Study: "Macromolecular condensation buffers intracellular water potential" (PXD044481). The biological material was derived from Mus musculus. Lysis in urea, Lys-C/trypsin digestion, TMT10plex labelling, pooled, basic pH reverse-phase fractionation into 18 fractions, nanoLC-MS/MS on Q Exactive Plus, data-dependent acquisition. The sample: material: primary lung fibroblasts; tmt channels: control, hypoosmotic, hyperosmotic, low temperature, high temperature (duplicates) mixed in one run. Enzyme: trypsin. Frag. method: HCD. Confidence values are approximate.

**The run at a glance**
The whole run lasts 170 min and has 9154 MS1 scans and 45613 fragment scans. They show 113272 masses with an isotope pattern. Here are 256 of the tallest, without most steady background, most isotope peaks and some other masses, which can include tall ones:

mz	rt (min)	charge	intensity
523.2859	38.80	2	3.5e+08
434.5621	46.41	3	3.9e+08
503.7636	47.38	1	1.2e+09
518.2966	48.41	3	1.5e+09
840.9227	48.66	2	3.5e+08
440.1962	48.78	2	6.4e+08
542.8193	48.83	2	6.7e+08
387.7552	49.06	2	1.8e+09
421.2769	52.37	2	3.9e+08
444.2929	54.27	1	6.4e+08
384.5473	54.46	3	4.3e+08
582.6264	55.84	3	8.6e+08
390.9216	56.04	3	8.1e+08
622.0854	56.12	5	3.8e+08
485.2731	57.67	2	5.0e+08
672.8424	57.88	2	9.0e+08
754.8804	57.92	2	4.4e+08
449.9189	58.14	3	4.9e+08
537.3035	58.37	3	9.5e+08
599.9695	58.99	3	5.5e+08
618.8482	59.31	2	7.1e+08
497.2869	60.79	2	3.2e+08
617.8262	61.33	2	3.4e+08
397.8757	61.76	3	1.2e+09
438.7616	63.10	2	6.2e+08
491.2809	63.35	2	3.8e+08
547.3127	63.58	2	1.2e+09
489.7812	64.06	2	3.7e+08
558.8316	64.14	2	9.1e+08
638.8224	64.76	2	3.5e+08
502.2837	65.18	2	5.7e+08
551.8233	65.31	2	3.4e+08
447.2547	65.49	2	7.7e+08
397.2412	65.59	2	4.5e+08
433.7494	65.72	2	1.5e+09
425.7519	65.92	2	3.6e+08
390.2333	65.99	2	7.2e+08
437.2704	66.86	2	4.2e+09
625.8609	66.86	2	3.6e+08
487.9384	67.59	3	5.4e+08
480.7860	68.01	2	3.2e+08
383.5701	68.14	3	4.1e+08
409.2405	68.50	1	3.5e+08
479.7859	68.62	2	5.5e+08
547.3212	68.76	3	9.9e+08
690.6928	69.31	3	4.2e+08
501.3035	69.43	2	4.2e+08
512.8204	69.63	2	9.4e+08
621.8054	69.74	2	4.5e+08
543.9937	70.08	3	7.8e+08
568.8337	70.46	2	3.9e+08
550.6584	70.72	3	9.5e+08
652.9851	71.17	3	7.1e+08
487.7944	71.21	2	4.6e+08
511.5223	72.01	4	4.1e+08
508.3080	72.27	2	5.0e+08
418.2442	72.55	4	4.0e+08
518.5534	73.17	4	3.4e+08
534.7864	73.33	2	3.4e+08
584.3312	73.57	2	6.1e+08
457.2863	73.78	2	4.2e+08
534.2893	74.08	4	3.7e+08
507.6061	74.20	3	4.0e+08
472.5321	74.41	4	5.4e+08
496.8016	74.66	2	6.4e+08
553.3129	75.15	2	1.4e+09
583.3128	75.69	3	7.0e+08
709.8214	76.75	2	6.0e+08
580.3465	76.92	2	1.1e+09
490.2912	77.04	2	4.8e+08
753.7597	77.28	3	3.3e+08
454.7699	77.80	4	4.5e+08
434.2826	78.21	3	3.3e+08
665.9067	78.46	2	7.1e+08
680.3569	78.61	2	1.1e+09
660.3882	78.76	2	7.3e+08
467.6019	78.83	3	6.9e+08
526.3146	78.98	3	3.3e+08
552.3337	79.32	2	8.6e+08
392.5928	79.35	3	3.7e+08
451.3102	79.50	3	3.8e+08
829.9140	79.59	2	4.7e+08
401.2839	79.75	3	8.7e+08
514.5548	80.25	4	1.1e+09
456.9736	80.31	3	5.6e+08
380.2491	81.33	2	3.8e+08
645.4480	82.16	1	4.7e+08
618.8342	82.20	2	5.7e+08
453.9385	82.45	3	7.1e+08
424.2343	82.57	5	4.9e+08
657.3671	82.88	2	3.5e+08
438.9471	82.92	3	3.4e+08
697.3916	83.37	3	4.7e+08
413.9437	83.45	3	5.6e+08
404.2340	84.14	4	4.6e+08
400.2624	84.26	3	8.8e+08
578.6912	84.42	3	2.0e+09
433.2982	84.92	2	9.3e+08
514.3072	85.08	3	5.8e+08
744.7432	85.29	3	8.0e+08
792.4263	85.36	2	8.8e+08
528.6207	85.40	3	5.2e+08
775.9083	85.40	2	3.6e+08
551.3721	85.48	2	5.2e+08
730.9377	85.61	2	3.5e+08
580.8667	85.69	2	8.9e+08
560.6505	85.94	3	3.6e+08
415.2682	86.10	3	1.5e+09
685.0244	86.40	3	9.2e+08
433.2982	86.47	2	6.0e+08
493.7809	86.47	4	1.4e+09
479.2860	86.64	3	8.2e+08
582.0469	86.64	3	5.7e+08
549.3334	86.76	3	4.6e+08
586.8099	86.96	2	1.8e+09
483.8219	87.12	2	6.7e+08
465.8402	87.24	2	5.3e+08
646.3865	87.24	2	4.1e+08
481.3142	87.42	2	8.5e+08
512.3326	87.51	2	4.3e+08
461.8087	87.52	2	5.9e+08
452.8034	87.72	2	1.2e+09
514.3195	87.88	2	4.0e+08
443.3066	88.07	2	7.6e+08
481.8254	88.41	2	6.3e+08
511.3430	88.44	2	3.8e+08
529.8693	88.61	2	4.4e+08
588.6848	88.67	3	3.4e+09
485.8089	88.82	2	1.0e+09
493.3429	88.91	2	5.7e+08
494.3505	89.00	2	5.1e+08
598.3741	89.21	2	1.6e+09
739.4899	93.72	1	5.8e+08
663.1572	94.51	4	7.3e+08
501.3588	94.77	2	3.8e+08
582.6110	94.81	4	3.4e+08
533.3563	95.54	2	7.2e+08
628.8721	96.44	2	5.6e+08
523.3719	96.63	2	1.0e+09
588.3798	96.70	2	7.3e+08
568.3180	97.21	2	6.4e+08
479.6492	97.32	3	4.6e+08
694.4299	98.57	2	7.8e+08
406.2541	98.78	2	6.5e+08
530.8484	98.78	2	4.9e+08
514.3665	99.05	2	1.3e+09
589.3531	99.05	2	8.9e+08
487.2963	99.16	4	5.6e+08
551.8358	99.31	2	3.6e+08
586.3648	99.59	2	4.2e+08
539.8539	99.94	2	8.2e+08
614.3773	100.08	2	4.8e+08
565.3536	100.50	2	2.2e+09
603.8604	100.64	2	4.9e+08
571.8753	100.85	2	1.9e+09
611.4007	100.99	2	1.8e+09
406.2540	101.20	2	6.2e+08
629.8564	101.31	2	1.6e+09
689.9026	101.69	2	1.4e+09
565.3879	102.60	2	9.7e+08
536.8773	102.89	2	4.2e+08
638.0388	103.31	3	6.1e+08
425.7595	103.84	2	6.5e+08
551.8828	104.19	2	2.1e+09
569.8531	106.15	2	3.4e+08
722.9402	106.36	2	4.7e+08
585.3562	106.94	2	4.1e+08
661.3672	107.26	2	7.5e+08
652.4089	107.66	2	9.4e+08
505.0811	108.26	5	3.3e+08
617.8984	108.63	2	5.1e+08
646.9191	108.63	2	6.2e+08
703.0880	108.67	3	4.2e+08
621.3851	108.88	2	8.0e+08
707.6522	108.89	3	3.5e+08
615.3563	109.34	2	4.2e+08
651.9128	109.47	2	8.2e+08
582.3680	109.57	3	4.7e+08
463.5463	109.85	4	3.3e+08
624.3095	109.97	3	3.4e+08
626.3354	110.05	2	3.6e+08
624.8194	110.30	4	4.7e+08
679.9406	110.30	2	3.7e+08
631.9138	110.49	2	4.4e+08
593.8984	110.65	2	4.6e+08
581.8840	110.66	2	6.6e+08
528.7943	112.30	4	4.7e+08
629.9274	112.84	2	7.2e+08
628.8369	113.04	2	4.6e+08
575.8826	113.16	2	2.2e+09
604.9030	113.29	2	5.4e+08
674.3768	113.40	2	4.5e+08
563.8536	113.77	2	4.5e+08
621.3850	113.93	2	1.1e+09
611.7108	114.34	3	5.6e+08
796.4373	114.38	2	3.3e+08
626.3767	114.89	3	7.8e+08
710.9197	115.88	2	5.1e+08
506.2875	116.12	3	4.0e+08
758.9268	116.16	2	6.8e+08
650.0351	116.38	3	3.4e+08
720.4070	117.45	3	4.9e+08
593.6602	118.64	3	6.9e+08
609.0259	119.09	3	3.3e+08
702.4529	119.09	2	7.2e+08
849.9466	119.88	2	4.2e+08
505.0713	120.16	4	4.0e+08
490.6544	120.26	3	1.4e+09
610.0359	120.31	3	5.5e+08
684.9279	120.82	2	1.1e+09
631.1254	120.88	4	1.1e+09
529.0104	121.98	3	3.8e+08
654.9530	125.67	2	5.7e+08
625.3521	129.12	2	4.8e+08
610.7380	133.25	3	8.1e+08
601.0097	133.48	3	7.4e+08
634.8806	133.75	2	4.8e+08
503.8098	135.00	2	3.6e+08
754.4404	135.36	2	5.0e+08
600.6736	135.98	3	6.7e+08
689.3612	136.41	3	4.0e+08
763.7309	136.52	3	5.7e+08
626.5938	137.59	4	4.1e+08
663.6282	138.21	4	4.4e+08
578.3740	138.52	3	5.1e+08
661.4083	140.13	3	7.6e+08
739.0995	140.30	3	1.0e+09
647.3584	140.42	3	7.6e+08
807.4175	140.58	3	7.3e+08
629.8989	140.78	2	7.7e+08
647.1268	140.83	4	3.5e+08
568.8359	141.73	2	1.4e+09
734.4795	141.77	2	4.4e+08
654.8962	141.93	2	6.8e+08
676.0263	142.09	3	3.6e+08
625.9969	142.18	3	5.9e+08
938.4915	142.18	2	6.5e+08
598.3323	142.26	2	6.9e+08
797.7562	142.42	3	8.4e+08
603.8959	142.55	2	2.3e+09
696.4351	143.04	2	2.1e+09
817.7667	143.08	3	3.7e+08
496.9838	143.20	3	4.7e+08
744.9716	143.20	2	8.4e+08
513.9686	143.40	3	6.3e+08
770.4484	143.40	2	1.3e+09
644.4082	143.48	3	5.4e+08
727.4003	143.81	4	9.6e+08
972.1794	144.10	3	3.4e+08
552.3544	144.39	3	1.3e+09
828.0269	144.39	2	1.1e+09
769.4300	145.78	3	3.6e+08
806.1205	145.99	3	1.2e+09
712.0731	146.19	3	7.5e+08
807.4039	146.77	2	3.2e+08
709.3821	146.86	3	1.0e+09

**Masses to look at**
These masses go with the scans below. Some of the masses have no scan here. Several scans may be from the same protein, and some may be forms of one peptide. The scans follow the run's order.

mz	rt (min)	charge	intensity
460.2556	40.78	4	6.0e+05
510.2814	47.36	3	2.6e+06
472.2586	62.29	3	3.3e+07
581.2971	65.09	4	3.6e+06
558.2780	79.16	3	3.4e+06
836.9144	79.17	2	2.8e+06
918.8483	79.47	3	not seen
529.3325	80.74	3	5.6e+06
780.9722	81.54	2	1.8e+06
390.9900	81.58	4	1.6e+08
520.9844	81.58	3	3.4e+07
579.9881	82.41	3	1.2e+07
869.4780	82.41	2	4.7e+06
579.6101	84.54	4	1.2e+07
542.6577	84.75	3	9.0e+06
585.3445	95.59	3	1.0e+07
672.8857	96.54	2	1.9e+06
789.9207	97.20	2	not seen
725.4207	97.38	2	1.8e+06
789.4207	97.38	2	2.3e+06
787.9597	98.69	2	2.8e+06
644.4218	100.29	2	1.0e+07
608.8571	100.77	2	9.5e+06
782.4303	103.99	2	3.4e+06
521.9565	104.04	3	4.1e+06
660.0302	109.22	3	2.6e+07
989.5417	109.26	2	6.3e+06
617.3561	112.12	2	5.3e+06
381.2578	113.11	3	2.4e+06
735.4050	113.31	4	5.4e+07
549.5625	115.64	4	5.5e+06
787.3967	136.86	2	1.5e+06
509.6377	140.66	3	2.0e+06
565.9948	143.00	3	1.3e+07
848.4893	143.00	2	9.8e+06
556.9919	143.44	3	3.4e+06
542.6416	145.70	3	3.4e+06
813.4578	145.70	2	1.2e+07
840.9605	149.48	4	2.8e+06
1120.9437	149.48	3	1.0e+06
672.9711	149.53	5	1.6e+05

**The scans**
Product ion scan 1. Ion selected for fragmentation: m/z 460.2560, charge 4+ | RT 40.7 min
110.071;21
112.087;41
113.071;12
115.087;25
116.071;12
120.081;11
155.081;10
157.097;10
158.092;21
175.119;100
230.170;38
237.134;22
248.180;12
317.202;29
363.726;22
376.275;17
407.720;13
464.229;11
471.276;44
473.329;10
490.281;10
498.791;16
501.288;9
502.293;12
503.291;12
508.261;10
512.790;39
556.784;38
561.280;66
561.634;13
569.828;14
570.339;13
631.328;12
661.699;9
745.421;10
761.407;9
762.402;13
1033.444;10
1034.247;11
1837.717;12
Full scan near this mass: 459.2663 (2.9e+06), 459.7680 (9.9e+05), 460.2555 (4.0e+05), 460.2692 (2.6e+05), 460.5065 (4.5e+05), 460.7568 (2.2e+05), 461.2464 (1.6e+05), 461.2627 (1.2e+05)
Candidates:
1) (+229.16)-SPGVRPSNPRPGTMR 0.99
Peak labels: 112.09 -> immonium R-NH3, 155.08 -> int(PG), 157.10 -> int(GV), 158.09 -> y1-NH3, 175.12 -> y1, 230.17 -> whole tag, 317.20 -> b1, 363.73 -> b5^2, 407.72 -> y7^2, 464.23 -> y4, 471.28 -> b3, 508.26 -> y9^2, 512.79 -> b8^2, 556.78 -> y10^2, 561.28 -> y5, 570.34 -> b4, 761.41 -> y14^2

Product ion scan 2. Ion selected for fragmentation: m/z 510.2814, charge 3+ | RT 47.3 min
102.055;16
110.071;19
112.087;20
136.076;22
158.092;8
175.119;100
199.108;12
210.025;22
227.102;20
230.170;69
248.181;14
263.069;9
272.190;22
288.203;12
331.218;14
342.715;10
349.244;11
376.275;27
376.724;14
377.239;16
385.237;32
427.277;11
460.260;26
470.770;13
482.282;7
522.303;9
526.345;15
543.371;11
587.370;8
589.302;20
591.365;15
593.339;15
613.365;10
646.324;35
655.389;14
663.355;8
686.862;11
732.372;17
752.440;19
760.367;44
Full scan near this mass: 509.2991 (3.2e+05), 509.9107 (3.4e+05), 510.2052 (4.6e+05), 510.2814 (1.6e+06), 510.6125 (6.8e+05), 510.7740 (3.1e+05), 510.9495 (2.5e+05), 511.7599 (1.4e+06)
Candidates:
1) (+229.16)-TEEGNPEVLRR 0.99
Peak labels: 102.06 -> immonium E, 112.09 -> immonium R-NH3, 158.09 -> y1-NH3, 175.12 -> y1, 199.11 -> int(PE-CO), 227.10 -> int(PE), 230.17 -> whole tag, 272.19 -> y4^2, 331.22 -> b1, 376.72 -> y6-NH3^2, 385.24 -> y6^2, 427.28 -> y3-NH3, 460.26 -> b2, 470.77 -> y8^2, 526.35 -> y4-NH3, 543.37 -> y4, 589.30 -> b3, 646.32 -> b4, 655.39 -> y5-NH3, 732.37 -> a5, 752.44 -> y6-NH3, 760.37 -> b5

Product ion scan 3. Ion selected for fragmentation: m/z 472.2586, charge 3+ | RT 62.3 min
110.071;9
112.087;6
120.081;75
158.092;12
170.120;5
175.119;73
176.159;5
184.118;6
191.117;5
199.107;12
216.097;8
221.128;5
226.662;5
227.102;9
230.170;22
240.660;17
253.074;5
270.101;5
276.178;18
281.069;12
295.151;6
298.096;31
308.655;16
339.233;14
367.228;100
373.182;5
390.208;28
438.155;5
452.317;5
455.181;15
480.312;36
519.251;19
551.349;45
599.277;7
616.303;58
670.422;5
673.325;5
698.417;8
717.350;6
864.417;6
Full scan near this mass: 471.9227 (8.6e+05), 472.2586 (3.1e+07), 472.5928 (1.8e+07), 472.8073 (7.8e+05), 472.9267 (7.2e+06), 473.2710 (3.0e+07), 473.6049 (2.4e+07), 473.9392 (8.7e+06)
Candidates:
1) (+229.16)-HIAFTPESQR 0.99
Peak labels: 110.07 -> immonium H, 112.09 -> immonium R-NH3, 120.08 -> immonium F, 158.09 -> y1-NH3, 175.12 -> y1, 184.12 -> b1^2, 199.11 -> int(TP), 216.10 -> int(SQ), 227.10 -> int(PE), 230.17 -> whole tag, 240.66 -> b2^2, 276.18 -> b3^2, 308.66 -> y5^2, 339.23 -> a1, 367.23 -> b1, 373.18 -> y3-NH3, 390.21 -> y3, 452.32 -> a2, 480.31 -> b2, 519.25 -> y4, 551.35 -> b3, 599.28 -> y5-NH3, 616.30 -> y5, 670.42 -> a4, 698.42 -> b4, 717.35 -> y6, 864.42 -> y7

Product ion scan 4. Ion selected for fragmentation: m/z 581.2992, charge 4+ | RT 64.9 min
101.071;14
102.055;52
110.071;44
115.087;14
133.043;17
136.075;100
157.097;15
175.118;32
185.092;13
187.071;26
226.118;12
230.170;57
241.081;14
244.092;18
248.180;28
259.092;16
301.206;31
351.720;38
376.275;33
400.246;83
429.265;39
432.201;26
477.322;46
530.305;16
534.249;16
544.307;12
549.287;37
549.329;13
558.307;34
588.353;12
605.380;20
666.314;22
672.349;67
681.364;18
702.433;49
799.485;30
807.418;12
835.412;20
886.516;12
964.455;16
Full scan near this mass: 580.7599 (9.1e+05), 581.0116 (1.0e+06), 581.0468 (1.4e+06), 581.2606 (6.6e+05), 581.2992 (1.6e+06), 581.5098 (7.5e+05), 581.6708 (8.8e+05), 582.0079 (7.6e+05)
Candidates:
1) (+229.16)-AQENYEGGEEVSPPQTK(+229.16) as its M+1 isotope 0.99
Peak labels: 101.07 -> immonium Q, 102.06 -> immonium E, 136.08 -> immonium Y, 157.10 -> int(SP-CO), 185.09 -> int(SP), 187.07 -> int(EG), 226.12 -> int(PQ), 230.17 -> whole tag, 241.08 -> int(EE-H2O), 244.09 -> int(EN), 259.09 -> int(EE), 301.21 -> b1, 351.72 -> y4^2, 376.28 -> y1, 400.25 -> y5^2, 429.27 -> b2, 477.32 -> y2, 558.31 -> b3, 588.35 -> y3-NH3, 605.38 -> y3, 672.35 -> b4, 702.43 -> y4, 799.49 -> y5, 807.42 -> a5, 835.41 -> b5, 886.52 -> y6, 964.46 -> b6

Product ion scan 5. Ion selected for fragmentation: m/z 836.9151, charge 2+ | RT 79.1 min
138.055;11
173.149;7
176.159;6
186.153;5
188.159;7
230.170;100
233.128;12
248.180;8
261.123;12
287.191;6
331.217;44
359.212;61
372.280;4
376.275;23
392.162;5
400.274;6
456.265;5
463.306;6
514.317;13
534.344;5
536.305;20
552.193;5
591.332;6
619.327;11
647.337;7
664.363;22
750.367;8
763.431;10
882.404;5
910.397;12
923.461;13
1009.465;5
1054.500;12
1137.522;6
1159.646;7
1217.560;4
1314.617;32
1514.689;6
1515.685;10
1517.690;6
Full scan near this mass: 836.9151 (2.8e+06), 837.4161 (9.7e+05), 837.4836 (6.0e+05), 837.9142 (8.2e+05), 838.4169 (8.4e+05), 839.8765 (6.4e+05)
Candidates:
1) (+229.16)-EPYMC(+57.02)VQC(+57.02)K(+229.16) 0.99
Peak labels: 230.17 -> whole tag, 233.13 -> int(PY-CO), 261.12 -> int(PY), 331.22 -> a1, 359.21 -> b1, 376.28 -> y1, 392.16 -> int(PYM), 456.27 -> b2, 536.31 -> y2, 552.19 -> int(PYMC(+57.02)), 591.33 -> a3, 619.33 -> b3, 647.34 -> y3-NH3, 664.36 -> y3, 750.37 -> b4, 763.43 -> y4, 882.40 -> a5, 910.40 -> b5, 923.46 -> y5, 1009.47 -> b6, 1054.50 -> y6, 1137.52 -> b7, 1217.56 -> y7, 1314.62 -> y8

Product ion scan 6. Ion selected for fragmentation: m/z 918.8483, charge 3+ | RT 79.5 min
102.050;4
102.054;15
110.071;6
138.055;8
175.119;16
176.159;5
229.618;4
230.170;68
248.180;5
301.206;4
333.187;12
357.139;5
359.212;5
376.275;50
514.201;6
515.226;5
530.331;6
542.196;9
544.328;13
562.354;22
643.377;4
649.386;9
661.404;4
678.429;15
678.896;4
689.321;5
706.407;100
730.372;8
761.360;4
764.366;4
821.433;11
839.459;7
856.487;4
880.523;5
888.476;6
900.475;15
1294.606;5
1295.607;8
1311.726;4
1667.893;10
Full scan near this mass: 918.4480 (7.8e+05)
Candidates:
1) (+229.16)-EATAQK(+229.16)PTASSGSTVTTPPPLVR 0.90
Peak labels: 102.05 -> immonium E, 175.12 -> y1, 230.17 -> whole tag, 359.21 -> b1, 544.33 -> b6^2, 643.38 -> b8^2, 661.40 -> y6-NH3, 678.43 -> y6, 678.90 -> b9^2, 880.52 -> y8, 888.48 -> b14^2, 1311.73 -> y13, 1667.89 -> y17

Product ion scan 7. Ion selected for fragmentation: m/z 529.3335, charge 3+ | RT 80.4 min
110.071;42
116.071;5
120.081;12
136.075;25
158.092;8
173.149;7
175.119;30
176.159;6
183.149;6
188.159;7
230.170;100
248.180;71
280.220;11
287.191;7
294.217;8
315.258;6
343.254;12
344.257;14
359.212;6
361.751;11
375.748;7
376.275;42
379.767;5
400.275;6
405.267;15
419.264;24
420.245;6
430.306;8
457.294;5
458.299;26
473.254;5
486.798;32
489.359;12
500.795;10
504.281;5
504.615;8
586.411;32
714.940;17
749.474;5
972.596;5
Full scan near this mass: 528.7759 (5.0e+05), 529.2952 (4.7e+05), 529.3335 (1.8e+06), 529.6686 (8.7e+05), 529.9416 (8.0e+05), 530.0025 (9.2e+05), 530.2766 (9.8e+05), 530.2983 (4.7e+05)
Candidates:
1) (+229.16)-K(+229.16)YSYPLK(+229.16) 0.99
Peak labels: 136.08 -> immonium Y, 230.17 -> whole tag, 294.22 -> b1^2, 375.75 -> b2^2, 376.28 -> y1, 419.26 -> b3^2, 489.36 -> y2, 500.80 -> b4^2, 586.41 -> y3, 749.47 -> y4

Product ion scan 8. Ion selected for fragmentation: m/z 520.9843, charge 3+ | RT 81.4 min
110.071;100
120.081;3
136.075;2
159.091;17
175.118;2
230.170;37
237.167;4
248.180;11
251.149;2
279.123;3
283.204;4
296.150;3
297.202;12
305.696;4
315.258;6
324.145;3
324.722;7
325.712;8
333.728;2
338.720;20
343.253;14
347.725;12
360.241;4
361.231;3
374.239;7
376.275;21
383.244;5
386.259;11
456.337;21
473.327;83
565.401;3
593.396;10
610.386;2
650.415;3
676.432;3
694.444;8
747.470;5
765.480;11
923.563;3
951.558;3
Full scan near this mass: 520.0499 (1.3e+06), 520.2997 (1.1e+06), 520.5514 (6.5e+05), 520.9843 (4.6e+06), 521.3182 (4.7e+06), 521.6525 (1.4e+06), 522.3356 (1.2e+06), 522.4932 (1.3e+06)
Candidates:
1) (+229.16)-ILHTAWHPK(+229.16) 0.99
Peak labels: 110.07 -> immonium H, 159.09 -> immonium W, 230.17 -> whole tag, 237.17 -> y2^2, 251.15 -> int(LH), 296.15 -> int(WH-CO), 297.20 -> b3^2, 305.70 -> y3^2, 315.26 -> a1, 324.15 -> int(WH), 338.72 -> b4-H2O^2, 343.25 -> b1, 347.73 -> b4^2, 374.24 -> b5-H2O^2, 376.28 -> y1, 383.24 -> b5^2, 456.34 -> b2, 473.33 -> y2, 565.40 -> a3, 593.40 -> b3, 610.39 -> y3, 676.43 -> b4-H2O, 694.44 -> b4, 747.47 -> b5-H2O, 765.48 -> b5, 923.56 -> a6, 951.56 -> b6

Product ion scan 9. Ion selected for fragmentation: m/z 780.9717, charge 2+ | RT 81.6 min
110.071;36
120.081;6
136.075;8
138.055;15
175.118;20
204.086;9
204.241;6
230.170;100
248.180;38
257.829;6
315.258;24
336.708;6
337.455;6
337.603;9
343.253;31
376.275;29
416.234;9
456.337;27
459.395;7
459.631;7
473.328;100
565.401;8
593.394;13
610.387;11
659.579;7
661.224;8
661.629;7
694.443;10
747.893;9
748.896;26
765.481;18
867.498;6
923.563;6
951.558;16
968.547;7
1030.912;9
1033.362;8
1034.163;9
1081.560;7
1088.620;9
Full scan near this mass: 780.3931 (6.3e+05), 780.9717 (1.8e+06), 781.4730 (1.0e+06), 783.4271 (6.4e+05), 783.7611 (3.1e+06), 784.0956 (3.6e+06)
Same neutral mass as scan 8, at another charge and at about the same time. The peaks in common include that scan's b2, b3, b4, b5, b6, y1, y2 and y3.
Candidates:
1) (+229.16)-ILHTAWHPK(+229.16) 0.99
Peak labels: 110.07 -> immonium H, 230.17 -> whole tag, 315.26 -> a1, 343.25 -> b1, 376.28 -> y1, 456.34 -> b2, 473.33 -> y2, 565.40 -> a3, 593.39 -> b3, 610.39 -> y3, 694.44 -> b4, 765.48 -> b5, 867.50 -> y5, 923.56 -> a6, 951.56 -> b6, 968.55 -> y6, 1088.62 -> b7

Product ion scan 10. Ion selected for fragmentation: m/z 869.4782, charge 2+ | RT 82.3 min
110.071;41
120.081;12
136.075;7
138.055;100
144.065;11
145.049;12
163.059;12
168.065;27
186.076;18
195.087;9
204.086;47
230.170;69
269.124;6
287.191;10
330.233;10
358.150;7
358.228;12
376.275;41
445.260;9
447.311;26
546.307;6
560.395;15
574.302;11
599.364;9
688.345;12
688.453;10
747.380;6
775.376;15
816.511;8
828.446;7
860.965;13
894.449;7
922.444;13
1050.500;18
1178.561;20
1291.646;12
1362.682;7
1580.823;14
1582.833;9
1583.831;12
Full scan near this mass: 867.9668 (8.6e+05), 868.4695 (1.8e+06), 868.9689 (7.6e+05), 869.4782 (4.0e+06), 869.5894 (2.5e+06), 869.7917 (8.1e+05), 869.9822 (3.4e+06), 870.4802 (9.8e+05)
Candidates:
1) (+229.16)-GASENSFQQLAK(+229.16) 0.99
Peak labels: 120.08 -> immonium F, 230.17 -> whole tag, 287.19 -> b1, 330.23 -> a2, 358.23 -> b2, 376.28 -> y1, 445.26 -> b3, 447.31 -> y2, 546.31 -> a4, 560.40 -> y3, 574.30 -> b4, 688.35 -> b5, 688.45 -> y4, 747.38 -> a6, 775.38 -> b6, 816.51 -> y5, 860.97 -> parent-NH3^2, 894.45 -> a7, 922.44 -> b7, 1050.50 -> b8, 1178.56 -> b9, 1291.65 -> b10, 1362.68 -> b11

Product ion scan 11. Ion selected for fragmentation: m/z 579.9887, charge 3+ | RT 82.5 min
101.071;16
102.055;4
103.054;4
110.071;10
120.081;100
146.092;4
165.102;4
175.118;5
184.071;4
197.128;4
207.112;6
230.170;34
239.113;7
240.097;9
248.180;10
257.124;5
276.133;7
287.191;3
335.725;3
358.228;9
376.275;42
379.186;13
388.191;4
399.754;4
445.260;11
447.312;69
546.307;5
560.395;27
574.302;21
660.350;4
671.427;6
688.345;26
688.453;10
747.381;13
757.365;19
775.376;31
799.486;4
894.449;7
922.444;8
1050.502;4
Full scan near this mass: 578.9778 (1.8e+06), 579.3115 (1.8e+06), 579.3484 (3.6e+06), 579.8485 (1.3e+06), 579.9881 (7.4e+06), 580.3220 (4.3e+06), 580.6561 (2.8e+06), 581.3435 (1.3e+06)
The same neutral mass as scan 10, at another charge and at about the same time. Shared peaks include scan 10's b5, b6, b7, b8, y1, y2, y3 and y4.
Candidates:
1) (+229.16)-GASENSFQQLAK(+229.16) 0.99
Peak labels: 101.07 -> immonium Q, 102.06 -> immonium E, 120.08 -> immonium F, 230.17 -> whole tag, 257.12 -> int(QQ), 276.13 -> int(FQ), 287.19 -> b1, 358.23 -> b2, 376.28 -> y1, 445.26 -> b3, 447.31 -> y2, 546.31 -> a4, 560.40 -> y3, 574.30 -> b4, 660.35 -> a5, 671.43 -> y4-NH3, 688.35 -> b5, 688.45 -> y4, 747.38 -> a6, 757.37 -> b6-H2O, 775.38 -> b6, 799.49 -> y5-NH3, 894.45 -> a7, 922.44 -> b7, 1050.50 -> b8

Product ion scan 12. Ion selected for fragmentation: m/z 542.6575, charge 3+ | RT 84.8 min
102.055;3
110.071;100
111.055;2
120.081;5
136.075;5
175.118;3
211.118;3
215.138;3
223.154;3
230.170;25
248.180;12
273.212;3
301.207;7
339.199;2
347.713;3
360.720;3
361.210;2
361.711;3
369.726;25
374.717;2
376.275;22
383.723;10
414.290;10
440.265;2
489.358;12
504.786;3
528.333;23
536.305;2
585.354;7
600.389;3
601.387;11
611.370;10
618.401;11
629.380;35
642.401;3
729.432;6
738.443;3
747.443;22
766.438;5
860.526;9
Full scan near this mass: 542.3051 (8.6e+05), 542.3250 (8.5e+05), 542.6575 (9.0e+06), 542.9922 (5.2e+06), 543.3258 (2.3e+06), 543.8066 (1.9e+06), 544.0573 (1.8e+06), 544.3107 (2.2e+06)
Candidates:
1) (+229.16)-ALNTHIEELK(+229.16) 0.99
Peak labels: 102.06 -> immonium E, 110.07 -> immonium H, 230.17 -> whole tag, 273.21 -> a1, 301.21 -> b1, 374.72 -> b5-H2O^2, 376.28 -> y1, 383.72 -> b5^2, 414.29 -> b2, 440.27 -> b6^2, 489.36 -> y2, 504.79 -> b7^2, 528.33 -> b3, 600.39 -> y3-H2O, 601.39 -> a4, 611.37 -> b4-H2O, 618.40 -> y3, 629.38 -> b4, 729.43 -> y4-H2O, 738.44 -> a5, 747.44 -> y4, 766.44 -> b5, 860.53 -> y5

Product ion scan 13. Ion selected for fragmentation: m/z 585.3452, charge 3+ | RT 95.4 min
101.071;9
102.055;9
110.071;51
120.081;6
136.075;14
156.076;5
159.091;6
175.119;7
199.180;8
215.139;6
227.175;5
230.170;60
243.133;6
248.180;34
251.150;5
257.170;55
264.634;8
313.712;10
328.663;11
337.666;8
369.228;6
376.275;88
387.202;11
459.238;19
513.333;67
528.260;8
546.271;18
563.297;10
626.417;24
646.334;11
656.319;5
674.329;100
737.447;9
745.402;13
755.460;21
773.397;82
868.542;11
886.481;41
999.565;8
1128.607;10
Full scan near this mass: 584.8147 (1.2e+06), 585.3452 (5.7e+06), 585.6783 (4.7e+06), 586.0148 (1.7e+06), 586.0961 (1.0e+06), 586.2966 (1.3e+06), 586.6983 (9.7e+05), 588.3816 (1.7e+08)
Candidates:
1) (+229.16)-NDSQVLIELHK(+229.16) 0.99
Peak labels: 101.07 -> immonium Q, 102.06 -> immonium E, 110.07 -> immonium H, 199.18 -> int(LI-CO), 215.14 -> int(IE-CO), 227.18 -> int(LI), 230.17 -> whole tag, 243.13 -> int(IE), 251.15 -> int(LH), 257.17 -> y2^2, 313.71 -> y3^2, 369.23 -> y4-H2O^2, 376.28 -> y1, 459.24 -> b2, 513.33 -> y2, 528.26 -> b3-H2O, 546.27 -> b3, 626.42 -> y3, 646.33 -> a4, 656.32 -> b4-H2O, 674.33 -> b4, 737.45 -> y4-H2O, 745.40 -> a5, 755.46 -> y4, 773.40 -> b5, 868.54 -> y5, 886.48 -> b6, 999.57 -> b7, 1128.61 -> b8

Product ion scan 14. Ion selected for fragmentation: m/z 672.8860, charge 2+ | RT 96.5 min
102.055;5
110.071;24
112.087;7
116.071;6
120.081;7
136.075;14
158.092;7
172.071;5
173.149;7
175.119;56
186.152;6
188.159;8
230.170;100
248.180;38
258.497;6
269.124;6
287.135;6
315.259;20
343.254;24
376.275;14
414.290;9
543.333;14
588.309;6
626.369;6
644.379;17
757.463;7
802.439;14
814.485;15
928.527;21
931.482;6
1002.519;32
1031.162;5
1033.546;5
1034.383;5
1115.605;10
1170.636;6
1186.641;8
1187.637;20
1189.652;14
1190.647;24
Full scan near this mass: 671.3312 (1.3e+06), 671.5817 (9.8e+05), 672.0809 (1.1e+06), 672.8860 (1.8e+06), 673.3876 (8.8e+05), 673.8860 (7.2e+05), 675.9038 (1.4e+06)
Candidates:
1) (+229.16)-IAETLGNIER 0.99
Peak labels: 102.06 -> immonium E, 112.09 -> immonium R-NH3, 158.09 -> y1-NH3, 172.07 -> int(GN), 175.12 -> y1, 230.17 -> whole tag, 287.14 -> y2-NH3, 315.26 -> a1, 343.25 -> b1, 414.29 -> b2, 543.33 -> b3, 588.31 -> y5, 626.37 -> b4-H2O, 644.38 -> b4, 757.46 -> b5, 802.44 -> y7, 814.49 -> b6, 928.53 -> b7, 931.48 -> y8, 1002.52 -> y9

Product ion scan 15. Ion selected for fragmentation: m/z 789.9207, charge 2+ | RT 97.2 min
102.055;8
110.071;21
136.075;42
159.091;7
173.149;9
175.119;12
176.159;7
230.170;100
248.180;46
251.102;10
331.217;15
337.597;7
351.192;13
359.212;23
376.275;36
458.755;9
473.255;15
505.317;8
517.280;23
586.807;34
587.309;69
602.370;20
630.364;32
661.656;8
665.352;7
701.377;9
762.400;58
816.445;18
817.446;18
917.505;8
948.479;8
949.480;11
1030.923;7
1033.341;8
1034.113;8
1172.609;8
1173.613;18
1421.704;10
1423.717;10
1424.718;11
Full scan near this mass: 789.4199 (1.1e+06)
Candidates:
1) (+229.16)-ETGLWPC(+57.02)EK(+229.16) as its M+1 isotope 0.99
Peak labels: 102.06 -> immonium E, 159.09 -> immonium W, 230.17 -> whole tag, 331.22 -> a1, 359.21 -> b1, 376.28 -> y1, 505.32 -> y2, 517.28 -> b3, 602.37 -> a4, 630.36 -> b4, 665.35 -> y3, 762.40 -> y4, 816.45 -> b5, 817.45 -> b5 isotope, 948.48 -> y5, 949.48 -> y5 isotope

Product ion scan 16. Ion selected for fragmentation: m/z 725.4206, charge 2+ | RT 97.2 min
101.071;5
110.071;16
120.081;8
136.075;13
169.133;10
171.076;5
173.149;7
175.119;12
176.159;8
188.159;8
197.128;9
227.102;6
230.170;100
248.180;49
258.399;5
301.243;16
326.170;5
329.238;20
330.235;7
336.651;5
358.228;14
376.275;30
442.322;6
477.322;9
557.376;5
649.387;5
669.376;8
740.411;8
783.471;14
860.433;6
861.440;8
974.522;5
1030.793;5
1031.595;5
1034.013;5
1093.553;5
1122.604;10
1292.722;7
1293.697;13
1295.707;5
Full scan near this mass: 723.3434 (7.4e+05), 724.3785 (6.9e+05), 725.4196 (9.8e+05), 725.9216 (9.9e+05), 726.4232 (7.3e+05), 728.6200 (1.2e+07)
Candidates:
1) (+229.16)-VLC(+57.02)EELTK(+229.16) 0.99
Peak labels: 230.17 -> whole tag, 301.24 -> a1, 329.24 -> b1, 376.28 -> y1, 442.32 -> b2, 477.32 -> y2, 860.43 -> b5

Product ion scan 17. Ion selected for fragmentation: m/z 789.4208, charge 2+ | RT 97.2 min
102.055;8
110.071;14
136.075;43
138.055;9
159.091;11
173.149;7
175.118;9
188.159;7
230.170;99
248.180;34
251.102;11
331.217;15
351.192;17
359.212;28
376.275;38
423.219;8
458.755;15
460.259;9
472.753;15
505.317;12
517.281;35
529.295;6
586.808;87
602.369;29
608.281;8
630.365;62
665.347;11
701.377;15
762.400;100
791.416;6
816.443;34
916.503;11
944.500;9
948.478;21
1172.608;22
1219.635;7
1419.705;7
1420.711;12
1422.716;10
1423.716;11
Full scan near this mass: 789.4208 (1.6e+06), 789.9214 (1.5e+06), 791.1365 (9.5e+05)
Candidates:
1) (+229.16)-ETGLWPC(+57.02)EK(+229.16) 0.99
Peak labels: 102.06 -> immonium E, 159.09 -> immonium W, 230.17 -> whole tag, 331.22 -> a1, 359.21 -> b1, 376.28 -> y1, 460.26 -> b2, 505.32 -> y2, 517.28 -> b3, 602.37 -> a4, 630.37 -> b4, 665.35 -> y3, 762.40 -> y4, 816.44 -> b5, 948.48 -> y5, 1219.64 -> y8

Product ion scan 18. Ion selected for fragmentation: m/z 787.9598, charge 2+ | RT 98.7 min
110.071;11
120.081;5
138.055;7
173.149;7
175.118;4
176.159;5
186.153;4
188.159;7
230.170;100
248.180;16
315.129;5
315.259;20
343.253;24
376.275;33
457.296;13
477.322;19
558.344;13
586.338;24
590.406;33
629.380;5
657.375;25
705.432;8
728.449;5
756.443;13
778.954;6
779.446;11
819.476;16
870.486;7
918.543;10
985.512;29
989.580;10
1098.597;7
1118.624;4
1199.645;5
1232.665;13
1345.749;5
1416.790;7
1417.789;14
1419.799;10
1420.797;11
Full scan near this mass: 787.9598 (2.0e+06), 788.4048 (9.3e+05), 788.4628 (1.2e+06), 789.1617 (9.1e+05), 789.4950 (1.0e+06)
Candidates:
1) (+229.16)-INEAVNDLTK(+229.16) 0.99
Peak labels: 230.17 -> whole tag, 315.13 -> int(NEA), 315.26 -> a1, 343.25 -> b1, 376.28 -> y1, 457.30 -> b2, 477.32 -> y2, 558.34 -> a3, 586.34 -> b3, 590.41 -> y3, 629.38 -> a4, 657.38 -> b4, 705.43 -> y4, 728.45 -> a5, 756.44 -> b5, 778.95 -> parent-H2O^2, 779.45 -> parent-NH3^2, 819.48 -> y5, 870.49 -> b6, 918.54 -> y6, 985.51 -> b7, 989.58 -> y7, 1098.60 -> b8, 1118.62 -> y8, 1199.65 -> b9, 1232.67 -> y9

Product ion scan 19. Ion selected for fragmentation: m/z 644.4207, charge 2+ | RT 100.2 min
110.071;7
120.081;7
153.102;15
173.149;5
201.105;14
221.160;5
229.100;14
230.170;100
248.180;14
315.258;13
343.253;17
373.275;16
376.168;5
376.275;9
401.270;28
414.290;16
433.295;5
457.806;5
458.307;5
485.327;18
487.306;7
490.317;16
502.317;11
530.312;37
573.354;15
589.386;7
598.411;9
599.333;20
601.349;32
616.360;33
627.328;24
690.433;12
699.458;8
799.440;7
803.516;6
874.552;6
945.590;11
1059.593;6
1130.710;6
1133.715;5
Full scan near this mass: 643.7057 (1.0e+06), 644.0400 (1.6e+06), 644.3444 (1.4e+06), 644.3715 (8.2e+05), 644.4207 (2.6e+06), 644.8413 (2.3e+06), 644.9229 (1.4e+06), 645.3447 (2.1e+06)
Candidates:
1) (+229.16)-IAALTVGGK(+229.16) 0.99
Peak labels: 230.17 -> whole tag, 315.26 -> a1, 343.25 -> b1, 376.28 -> y1, 414.29 -> b2, 433.30 -> y2, 485.33 -> b3, 490.32 -> y3, 589.39 -> y4, 598.41 -> b4, 690.43 -> y5, 699.46 -> b5, 803.52 -> y6, 874.55 -> y7, 945.59 -> y8

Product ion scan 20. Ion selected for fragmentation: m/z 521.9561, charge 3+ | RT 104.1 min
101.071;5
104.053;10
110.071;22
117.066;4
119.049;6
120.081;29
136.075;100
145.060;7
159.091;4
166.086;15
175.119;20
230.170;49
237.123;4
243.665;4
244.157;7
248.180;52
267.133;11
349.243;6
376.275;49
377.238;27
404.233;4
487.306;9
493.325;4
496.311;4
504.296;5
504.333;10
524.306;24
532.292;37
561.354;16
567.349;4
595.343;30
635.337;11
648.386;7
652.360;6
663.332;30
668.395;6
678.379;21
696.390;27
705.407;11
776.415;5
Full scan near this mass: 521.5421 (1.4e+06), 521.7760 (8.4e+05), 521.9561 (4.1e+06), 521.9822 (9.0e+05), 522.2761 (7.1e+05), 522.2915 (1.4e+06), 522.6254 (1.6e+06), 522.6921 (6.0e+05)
Candidates:
1) (+229.16)-FFATYGSGQK(+229.16) 0.99
Peak labels: 101.07 -> immonium Q, 117.07 -> int(GS-CO), 120.08 -> immonium F, 136.08 -> immonium Y, 145.06 -> int(GS), 230.17 -> whole tag, 244.16 -> y2-NH3^2, 349.24 -> a1, 376.28 -> y1, 377.24 -> b1, 487.31 -> y2-NH3, 496.31 -> a2, 504.33 -> y2, 524.31 -> b2, 561.35 -> y3, 567.35 -> a3, 595.34 -> b3, 648.39 -> y4, 668.40 -> a4, 678.38 -> b4-H2O, 696.39 -> b4, 705.41 -> y5

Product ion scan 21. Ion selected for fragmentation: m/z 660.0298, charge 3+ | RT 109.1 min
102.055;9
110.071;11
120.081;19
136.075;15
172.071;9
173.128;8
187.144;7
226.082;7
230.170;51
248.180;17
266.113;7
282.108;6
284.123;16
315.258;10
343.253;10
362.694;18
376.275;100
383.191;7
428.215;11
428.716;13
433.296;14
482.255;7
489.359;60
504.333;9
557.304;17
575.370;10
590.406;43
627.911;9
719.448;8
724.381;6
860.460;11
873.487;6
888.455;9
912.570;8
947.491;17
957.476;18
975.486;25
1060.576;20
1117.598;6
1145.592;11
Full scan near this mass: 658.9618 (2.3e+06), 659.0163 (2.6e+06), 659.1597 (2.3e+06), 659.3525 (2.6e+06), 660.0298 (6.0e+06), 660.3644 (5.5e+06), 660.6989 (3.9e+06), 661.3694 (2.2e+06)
Candidates:
1) (+42.01)-ASTVRPSFSLGNETLK(+229.16) 0.99
Peak labels: 102.06 -> immonium E, 120.08 -> immonium F, 172.07 -> int(GN), 230.17 -> whole tag, 284.12 -> b3-H2O, 376.28 -> y1, 383.19 -> b4-H2O, 489.36 -> y2, 557.30 -> b5, 590.41 -> y3, 719.45 -> y4, 860.46 -> a8, 873.49 -> y6-NH3, 888.46 -> b8, 947.49 -> a9, 957.48 -> b9-H2O, 975.49 -> b9, 1117.60 -> a11, 1145.59 -> b11

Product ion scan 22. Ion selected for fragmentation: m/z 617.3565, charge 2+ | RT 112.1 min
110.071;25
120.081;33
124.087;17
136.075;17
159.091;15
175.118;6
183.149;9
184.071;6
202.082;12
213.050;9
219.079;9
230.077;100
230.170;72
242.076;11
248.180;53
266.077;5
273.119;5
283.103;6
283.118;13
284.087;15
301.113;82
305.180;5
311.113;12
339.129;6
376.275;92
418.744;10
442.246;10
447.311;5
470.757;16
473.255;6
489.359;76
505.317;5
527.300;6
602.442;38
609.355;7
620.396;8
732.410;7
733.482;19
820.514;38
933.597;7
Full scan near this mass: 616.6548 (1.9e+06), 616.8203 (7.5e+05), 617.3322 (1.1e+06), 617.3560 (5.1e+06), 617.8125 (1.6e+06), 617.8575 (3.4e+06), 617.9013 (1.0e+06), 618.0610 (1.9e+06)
Candidates:
1) NDALSMIIK(+229.16) 0.99
Peak labels: 202.08 -> a2, 213.05 -> b2-NH3, 219.08 -> int(SM), 230.08 -> b2, 230.17 -> whole tag, 273.12 -> a3, 283.10 -> b3-H2O, 284.09 -> b3-NH3, 301.11 -> b3, 376.28 -> y1, 489.36 -> y2, 602.44 -> y3, 733.48 -> y4, 820.51 -> y5, 933.60 -> y6

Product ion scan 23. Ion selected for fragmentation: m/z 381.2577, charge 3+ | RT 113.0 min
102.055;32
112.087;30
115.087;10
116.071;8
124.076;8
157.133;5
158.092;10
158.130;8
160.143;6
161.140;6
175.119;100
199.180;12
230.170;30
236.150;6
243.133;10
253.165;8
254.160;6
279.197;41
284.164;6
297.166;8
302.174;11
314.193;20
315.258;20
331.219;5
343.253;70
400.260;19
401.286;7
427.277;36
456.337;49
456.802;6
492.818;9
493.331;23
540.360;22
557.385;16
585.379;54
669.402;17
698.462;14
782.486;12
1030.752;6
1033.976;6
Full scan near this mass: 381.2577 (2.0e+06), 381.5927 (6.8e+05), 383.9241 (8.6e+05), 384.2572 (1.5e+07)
Candidates:
1) (+229.16)-LLELIRR 0.35
2) (+229.16)-LLEILRR 0.30
3) (+229.16)-LIELLRR 0.30
Peak labels for the leading candidate: 102.06 -> immonium E, 112.09 -> immonium R-NH3, 158.09 -> y1-NH3, 175.12 -> y1, 230.17 -> whole tag, 243.13 -> int(LE), 279.20 -> y4^2, 314.19 -> y2-NH3, 315.26 -> a1, 331.22 -> y2, 343.25 -> b1, 400.26 -> y6^2, 427.28 -> y3-NH3, 456.34 -> b2, 540.36 -> y4-NH3, 557.39 -> y4, 585.38 -> b3, 669.40 -> y5-NH3, 698.46 -> b4, 782.49 -> y6-NH3

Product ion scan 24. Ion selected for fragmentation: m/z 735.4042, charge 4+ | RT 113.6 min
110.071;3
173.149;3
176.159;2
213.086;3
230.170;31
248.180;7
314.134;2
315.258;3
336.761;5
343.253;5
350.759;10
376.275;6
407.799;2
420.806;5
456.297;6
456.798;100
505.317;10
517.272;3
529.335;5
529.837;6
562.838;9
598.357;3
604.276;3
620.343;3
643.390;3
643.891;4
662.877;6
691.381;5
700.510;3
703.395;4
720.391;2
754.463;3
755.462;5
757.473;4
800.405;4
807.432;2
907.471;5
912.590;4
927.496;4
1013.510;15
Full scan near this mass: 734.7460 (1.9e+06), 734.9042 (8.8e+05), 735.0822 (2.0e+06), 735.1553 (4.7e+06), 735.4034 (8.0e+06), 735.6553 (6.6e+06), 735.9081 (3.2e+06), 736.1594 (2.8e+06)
Candidates: no reliable match

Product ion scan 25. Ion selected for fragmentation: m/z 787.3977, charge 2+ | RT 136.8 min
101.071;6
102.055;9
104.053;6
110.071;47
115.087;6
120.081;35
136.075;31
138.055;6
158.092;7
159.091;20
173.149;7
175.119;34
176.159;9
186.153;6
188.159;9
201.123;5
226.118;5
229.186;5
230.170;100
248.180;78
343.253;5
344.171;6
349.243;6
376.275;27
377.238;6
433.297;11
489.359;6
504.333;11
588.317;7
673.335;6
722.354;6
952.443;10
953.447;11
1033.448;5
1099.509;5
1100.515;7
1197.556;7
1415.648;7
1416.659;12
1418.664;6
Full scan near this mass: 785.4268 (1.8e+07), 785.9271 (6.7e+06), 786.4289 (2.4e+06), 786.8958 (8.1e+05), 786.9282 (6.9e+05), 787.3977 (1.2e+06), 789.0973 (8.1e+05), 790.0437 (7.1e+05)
Candidates:
1) (+229.16)-FSEETEFLWR as its M+1 isotope 0.99
Peak labels: 102.06 -> immonium E, 120.08 -> immonium F, 158.09 -> y1-NH3, 159.09 -> immonium W, 175.12 -> y1, 230.17 -> whole tag, 344.17 -> y2-NH3, 349.24 -> a1, 377.24 -> b1, 722.35 -> b4, 952.44 -> b6, 953.45 -> b6 isotope, 1099.51 -> b7, 1100.52 -> b7 isotope

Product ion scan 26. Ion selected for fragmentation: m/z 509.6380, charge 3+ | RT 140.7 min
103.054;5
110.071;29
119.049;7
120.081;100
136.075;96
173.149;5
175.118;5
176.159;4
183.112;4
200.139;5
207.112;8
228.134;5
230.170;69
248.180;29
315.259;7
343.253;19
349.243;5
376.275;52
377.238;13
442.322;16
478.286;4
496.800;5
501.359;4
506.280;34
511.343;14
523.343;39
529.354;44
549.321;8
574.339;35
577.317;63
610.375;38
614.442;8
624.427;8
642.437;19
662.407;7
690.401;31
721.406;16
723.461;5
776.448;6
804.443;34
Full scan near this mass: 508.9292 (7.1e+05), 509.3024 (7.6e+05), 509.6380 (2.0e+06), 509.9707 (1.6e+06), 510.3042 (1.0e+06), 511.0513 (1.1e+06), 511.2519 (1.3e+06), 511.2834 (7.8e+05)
Candidates:
1) (+229.16)-FEALNLSFK(+229.16) 0.99
Peak labels: 120.08 -> immonium F, 200.14 -> int(LN-CO), 228.13 -> int(LN), 230.17 -> whole tag, 349.24 -> a1, 376.28 -> y1, 377.24 -> b1, 478.29 -> a2, 506.28 -> b2, 523.34 -> y2, 549.32 -> a3, 577.32 -> b3, 610.38 -> y3, 662.41 -> a4, 690.40 -> b4, 723.46 -> y4, 776.45 -> a5, 804.44 -> b5

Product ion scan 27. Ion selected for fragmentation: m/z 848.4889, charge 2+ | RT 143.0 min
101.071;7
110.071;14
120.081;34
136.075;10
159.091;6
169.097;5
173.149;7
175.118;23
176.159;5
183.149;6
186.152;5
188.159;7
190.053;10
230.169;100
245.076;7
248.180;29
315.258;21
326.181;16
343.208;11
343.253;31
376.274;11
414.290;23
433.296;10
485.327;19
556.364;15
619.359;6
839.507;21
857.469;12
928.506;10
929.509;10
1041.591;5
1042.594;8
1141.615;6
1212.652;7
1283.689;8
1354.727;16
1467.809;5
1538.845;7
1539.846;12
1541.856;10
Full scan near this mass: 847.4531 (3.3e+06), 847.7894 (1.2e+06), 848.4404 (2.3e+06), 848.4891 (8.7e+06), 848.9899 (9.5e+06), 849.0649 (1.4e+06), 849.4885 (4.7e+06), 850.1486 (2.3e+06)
Candidates:
1) (+229.16)-LAAAWDALIAQPAR 0.99
Peak labels: 101.07 -> immonium Q, 159.09 -> immonium W, 175.12 -> y1, 230.17 -> whole tag, 315.26 -> a1, 326.18 -> y3-NH3, 343.21 -> y3, 343.25 -> b1, 414.29 -> b2, 485.33 -> b3, 556.36 -> b4, 839.51 -> y8, 857.47 -> b6, 928.51 -> b7, 929.51 -> b7 isotope, 1041.59 -> b8

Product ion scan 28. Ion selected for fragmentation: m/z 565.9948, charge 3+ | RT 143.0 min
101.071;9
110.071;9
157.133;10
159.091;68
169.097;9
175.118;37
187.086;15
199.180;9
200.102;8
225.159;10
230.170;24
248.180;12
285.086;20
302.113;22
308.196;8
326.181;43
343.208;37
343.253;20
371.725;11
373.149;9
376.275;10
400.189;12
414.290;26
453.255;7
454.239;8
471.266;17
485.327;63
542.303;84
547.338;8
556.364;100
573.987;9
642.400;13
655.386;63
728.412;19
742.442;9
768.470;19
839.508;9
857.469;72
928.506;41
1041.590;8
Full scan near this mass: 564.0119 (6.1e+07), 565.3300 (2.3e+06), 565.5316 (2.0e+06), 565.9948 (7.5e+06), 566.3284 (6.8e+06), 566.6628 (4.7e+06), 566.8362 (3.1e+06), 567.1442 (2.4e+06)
Same neutral mass as scan 27, at another charge and at about the same time. Shared peaks include that scan's b3, b4, b6, b7, b8, y1, y3 and y8.
Candidates:
1) (+229.16)-LAAAWDALIAQPAR 0.99
Peak labels: 101.07 -> immonium Q, 159.09 -> immonium W, 169.10 -> int(PA), 175.12 -> y1, 200.10 -> int(AQ), 230.17 -> whole tag, 302.11 -> int(WD), 326.18 -> y3-NH3, 343.21 -> y3, 343.25 -> b1, 373.15 -> int(AWD), 414.29 -> b2, 453.26 -> y4-H2O, 454.24 -> y4-NH3, 471.27 -> y4, 485.33 -> b3, 542.30 -> y5, 556.36 -> b4, 655.39 -> y6, 742.44 -> b5, 768.47 -> y7, 839.51 -> y8, 857.47 -> b6, 928.51 -> b7, 1041.59 -> b8

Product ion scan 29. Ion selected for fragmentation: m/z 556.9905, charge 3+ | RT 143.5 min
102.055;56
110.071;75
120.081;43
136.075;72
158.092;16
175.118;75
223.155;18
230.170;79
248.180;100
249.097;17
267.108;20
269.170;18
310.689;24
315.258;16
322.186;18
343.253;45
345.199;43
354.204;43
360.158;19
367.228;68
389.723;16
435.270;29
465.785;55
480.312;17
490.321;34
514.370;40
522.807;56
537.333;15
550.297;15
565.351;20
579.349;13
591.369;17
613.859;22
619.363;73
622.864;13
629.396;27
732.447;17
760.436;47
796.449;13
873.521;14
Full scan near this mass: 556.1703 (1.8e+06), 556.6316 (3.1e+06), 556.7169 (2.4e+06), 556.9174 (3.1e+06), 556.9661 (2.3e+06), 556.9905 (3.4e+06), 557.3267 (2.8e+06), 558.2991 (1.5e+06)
Candidates:
1) (+229.16)-HIGTSAIMDLLLR 0.80
2) (+229.16)-HIGTSALMDLLLR 0.20
Peak labels for the leading candidate: 110.07 -> immonium H, 158.09 -> y1-NH3, 175.12 -> y1, 230.17 -> whole tag, 269.17 -> b3^2, 310.69 -> b4-H2O^2, 354.20 -> b5-H2O^2, 360.16 -> int(IMD), 367.23 -> b1, 389.72 -> b6-H2O^2, 480.31 -> b2, 514.37 -> y4, 537.33 -> b3, 629.40 -> y5, 760.44 -> y6, 796.45 -> b6, 873.52 -> y7

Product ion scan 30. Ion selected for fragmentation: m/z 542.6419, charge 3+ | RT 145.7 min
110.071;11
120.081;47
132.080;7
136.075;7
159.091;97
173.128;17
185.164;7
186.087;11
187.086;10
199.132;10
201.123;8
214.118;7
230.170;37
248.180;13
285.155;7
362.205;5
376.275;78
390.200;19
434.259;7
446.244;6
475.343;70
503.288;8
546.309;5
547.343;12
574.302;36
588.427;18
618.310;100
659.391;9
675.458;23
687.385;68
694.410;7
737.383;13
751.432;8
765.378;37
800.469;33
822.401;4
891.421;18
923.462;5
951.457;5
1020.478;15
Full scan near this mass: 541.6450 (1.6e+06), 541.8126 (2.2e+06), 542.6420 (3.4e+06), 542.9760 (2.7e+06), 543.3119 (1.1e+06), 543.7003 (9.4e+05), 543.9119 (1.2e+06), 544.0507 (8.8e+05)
Candidates:
1) (+229.16)-C(+57.02)LDFWSLVK(+229.16) 0.99
Peak labels: 120.08 -> immonium F, 159.09 -> immonium W, 173.13 -> int(SL-CO), 201.12 -> int(SL), 230.17 -> whole tag, 362.21 -> a1, 376.28 -> y1, 390.20 -> b1, 475.34 -> y2, 503.29 -> b2, 588.43 -> y3, 618.31 -> b3, 675.46 -> y4, 737.38 -> a4, 765.38 -> b4, 923.46 -> a5, 951.46 -> b5, 1020.48 -> b6-H2O

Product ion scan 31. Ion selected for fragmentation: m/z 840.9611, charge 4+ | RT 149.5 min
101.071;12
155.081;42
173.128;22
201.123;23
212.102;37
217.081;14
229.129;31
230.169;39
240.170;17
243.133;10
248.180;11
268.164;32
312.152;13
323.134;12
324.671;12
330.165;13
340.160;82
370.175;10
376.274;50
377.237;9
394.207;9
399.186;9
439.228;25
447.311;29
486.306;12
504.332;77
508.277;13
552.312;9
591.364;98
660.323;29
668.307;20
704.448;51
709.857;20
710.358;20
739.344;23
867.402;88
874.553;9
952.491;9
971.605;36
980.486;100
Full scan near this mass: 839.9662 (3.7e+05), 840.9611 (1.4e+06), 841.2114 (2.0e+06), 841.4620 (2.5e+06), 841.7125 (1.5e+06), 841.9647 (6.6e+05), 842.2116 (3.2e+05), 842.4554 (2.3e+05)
Candidates:
1) (+229.16)-FMC(+57.02)AQLPNQVLESISIIDTPGILSGAK(+229.16) 0.99
Peak labels: 101.07 -> immonium Q, 155.08 -> int(PG), 173.13 -> int(SI-CO), 201.12 -> int(SI), 212.10 -> int(PN), 217.08 -> int(ES), 230.17 -> whole tag, 243.13 -> int(LE), 268.16 -> int(PGI), 312.15 -> int(LES-H2O), 330.17 -> int(LES), 340.16 -> int(PNQ), 376.27 -> y1, 377.24 -> b1, 439.23 -> int(PNQV), 447.31 -> y2, 486.31 -> y8^2, 504.33 -> y3, 508.28 -> b2, 552.31 -> int(PNQVL), 591.36 -> y4, 668.31 -> b3, 704.45 -> y5, 739.34 -> b4, 867.40 -> b5, 874.55 -> y7, 952.49 -> a6, 971.61 -> y8, 980.49 -> b6

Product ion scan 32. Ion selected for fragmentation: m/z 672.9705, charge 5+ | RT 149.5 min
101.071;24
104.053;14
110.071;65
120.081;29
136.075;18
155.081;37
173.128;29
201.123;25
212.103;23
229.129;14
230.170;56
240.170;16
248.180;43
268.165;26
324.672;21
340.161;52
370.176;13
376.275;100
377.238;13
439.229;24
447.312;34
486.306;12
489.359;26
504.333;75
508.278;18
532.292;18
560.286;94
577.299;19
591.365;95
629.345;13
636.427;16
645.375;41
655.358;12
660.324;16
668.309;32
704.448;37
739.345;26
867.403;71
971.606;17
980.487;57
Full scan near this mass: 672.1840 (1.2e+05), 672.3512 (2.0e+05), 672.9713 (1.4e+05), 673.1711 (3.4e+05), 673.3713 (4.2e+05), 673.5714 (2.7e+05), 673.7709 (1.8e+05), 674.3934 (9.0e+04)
The same neutral mass as scan 31, at another charge and at about the same time. Recurring here: that scan's b6, y1, y2, y3, y4, y5, y8 and y8^2.
Candidates:
1) (+229.16)-FMC(+57.02)AQLPNQVLESISIIDTPGILSGAK(+229.16) 0.90
Peak labels: 101.07 -> immonium Q, 104.05 -> immonium M, 120.08 -> immonium F, 155.08 -> int(PG), 173.13 -> int(SI-CO), 201.12 -> int(SI), 212.10 -> int(PN), 230.17 -> whole tag, 268.17 -> int(PGI), 340.16 -> int(PNQ), 376.28 -> y1, 377.24 -> b1, 439.23 -> int(PNQV), 447.31 -> y2, 486.31 -> y8^2, 504.33 -> y3, 508.28 -> b2, 591.37 -> y4, 668.31 -> b3, 704.45 -> y5, 739.35 -> b4, 867.40 -> b5, 971.61 -> y8, 980.49 -> b6

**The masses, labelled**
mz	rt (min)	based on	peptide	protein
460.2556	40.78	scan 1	(+229.16)-SPGVRPSNPRPGTMR	Sos1
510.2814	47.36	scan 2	(+229.16)-TEEGNPEVLRR	Sos1
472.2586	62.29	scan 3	(+229.16)-HIAFTPESQR	Ppp6r3
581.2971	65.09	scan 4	(+229.16)-AQENYEGGEEVSPPQTK(+229.16) as its M+1 isotope	Usp9x
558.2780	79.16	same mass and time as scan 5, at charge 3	(+229.16)-EPYMC(+57.02)VQC(+57.02)K(+229.16)	Gatad2a
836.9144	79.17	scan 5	(+229.16)-EPYMC(+57.02)VQC(+57.02)K(+229.16)	Gatad2a
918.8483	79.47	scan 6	(+229.16)-EATAQK(+229.16)PTASSGSTVTTPPPLVR	Gatad2a
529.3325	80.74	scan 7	(+229.16)-K(+229.16)YSYPLK(+229.16)	Sos1
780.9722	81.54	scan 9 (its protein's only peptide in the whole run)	(+229.16)-ILHTAWHPK(+229.16)	Ppp2r2a (rests on one peptide)
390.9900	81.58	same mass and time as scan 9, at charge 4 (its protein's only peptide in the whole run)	(+229.16)-ILHTAWHPK(+229.16)	Ppp2r2a (rests on one peptide)
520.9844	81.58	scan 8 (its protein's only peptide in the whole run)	(+229.16)-ILHTAWHPK(+229.16)	Ppp2r2a (rests on one peptide)
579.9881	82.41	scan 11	(+229.16)-GASENSFQQLAK(+229.16)	Ifi47
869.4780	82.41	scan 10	(+229.16)-GASENSFQQLAK(+229.16)	Ifi47
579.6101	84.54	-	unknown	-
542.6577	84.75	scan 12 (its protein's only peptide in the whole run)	(+229.16)-ALNTHIEELK(+229.16)	Rmdn2 (rests on one peptide)
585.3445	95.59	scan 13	(+229.16)-NDSQVLIELHK(+229.16)	Trip10
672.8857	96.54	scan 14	(+229.16)-IAETLGNIER	Trip10
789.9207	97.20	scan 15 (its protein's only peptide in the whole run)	(+229.16)-ETGLWPC(+57.02)EK(+229.16) as its M+1 isotope	Zbtb21 (rests on one peptide)
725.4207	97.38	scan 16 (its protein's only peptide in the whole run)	(+229.16)-VLC(+57.02)EELTK(+229.16)	Nod1 (rests on one peptide)
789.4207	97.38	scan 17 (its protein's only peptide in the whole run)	(+229.16)-ETGLWPC(+57.02)EK(+229.16)	Zbtb21 (rests on one peptide)
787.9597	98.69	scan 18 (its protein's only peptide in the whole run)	(+229.16)-INEAVNDLTK(+229.16)	Ttc13 (rests on one peptide)
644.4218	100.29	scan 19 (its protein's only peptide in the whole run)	(+229.16)-IAALTVGGK(+229.16)	Mrpl3 (rests on one peptide)
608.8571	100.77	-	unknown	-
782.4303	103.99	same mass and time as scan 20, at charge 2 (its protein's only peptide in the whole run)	(+229.16)-FFATYGSGQK(+229.16)	Mrps23 (rests on one peptide)
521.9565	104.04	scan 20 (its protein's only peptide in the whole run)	(+229.16)-FFATYGSGQK(+229.16)	Mrps23 (rests on one peptide)
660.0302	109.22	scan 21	(+42.01)-ASTVRPSFSLGNETLK(+229.16)	Pepd
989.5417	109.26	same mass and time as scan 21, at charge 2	(+42.01)-ASTVRPSFSLGNETLK(+229.16)	Pepd
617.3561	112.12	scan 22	NDALSMIIK(+229.16)	Usp9x
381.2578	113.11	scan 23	(+229.16)-LLELIRR (I or L uncertain)	Usp9x (or a close relative)
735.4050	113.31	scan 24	unknown	-
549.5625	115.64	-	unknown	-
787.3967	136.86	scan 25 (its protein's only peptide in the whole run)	(+229.16)-FSEETEFLWR as its M+1 isotope	Rmdn2 (rests on one peptide)
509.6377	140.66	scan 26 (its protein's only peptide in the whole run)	(+229.16)-FEALNLSFK(+229.16)	Pou2f1 (or a close relative) (rests on one peptide)
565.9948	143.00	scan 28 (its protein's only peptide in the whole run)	(+229.16)-LAAAWDALIAQPAR	Adpgk (rests on one peptide)
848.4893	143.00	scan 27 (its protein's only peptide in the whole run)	(+229.16)-LAAAWDALIAQPAR	Adpgk (rests on one peptide)
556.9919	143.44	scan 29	(+229.16)-HIGTSAIMDLLLR (I or L uncertain)	Ppp6r3 (or a close relative)
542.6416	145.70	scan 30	(+229.16)-C(+57.02)LDFWSLVK(+229.16)	Ifi47
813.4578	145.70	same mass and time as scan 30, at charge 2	(+229.16)-C(+57.02)LDFWSLVK(+229.16)	Ifi47
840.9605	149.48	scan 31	(+229.16)-FMC(+57.02)AQLPNQVLESISIIDTPGILSGAK(+229.16)	Ehd2
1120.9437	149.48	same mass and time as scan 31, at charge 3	(+229.16)-FMC(+57.02)AQLPNQVLESISIIDTPGILSGAK(+229.16)	Ehd2
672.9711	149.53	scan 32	(+229.16)-FMC(+57.02)AQLPNQVLESISIIDTPGILSGAK(+229.16)	Ehd2

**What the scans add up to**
- Scans 1, 2 and 7: 3 peptides of Son of sevenless homolog 1 (Sos1, Q62245). These scans cover residues 940-950 and 1030-1051 of its 1319 residues.
- Scans 3 and 29: 2 peptides of Serine/threonine-protein phosphatase 6 regulatory subunit 3 (Ppp6r3, Q922D4). These scans cover residues 156-168 and 598-607 of its 844 residues. 1 of the peptides could also come from a close relative.
- Scans 4, 22 and 23: 3 peptides of Ubiquitin carboxyl-terminal hydrolase 9X (Usp9x, P70398). These scans cover residues 304-312, 487-493 and 2536-2552 of its 2559 residues. 1 of the peptides could also come from a close relative.
- Scans 5 and 6: 2 peptides of Transcriptional repressor p66 alpha (Gatad2a, Q8CHY6). These scans cover residues 169-191 and 412-420 of its 629 residues.
- Scans 10, 11 and 30: 2 peptides of GTP-binding protein (Ifi47, Q61635). These scans cover residues 11-22 and 352-360 of its 420 residues.
- Scans 12 and 25: 2 peptides of Regulator of microtubule dynamics protein 2 (Rmdn2, Q8BSE0). These scans cover residues 169-178 and 210-219 of its 410 residues.
- Scans 13 and 14: 2 peptides of Cdc42-interacting protein 4 (Trip10, Q8CJ53). These scans cover residues 263-273 and 447-456 of its 603 residues.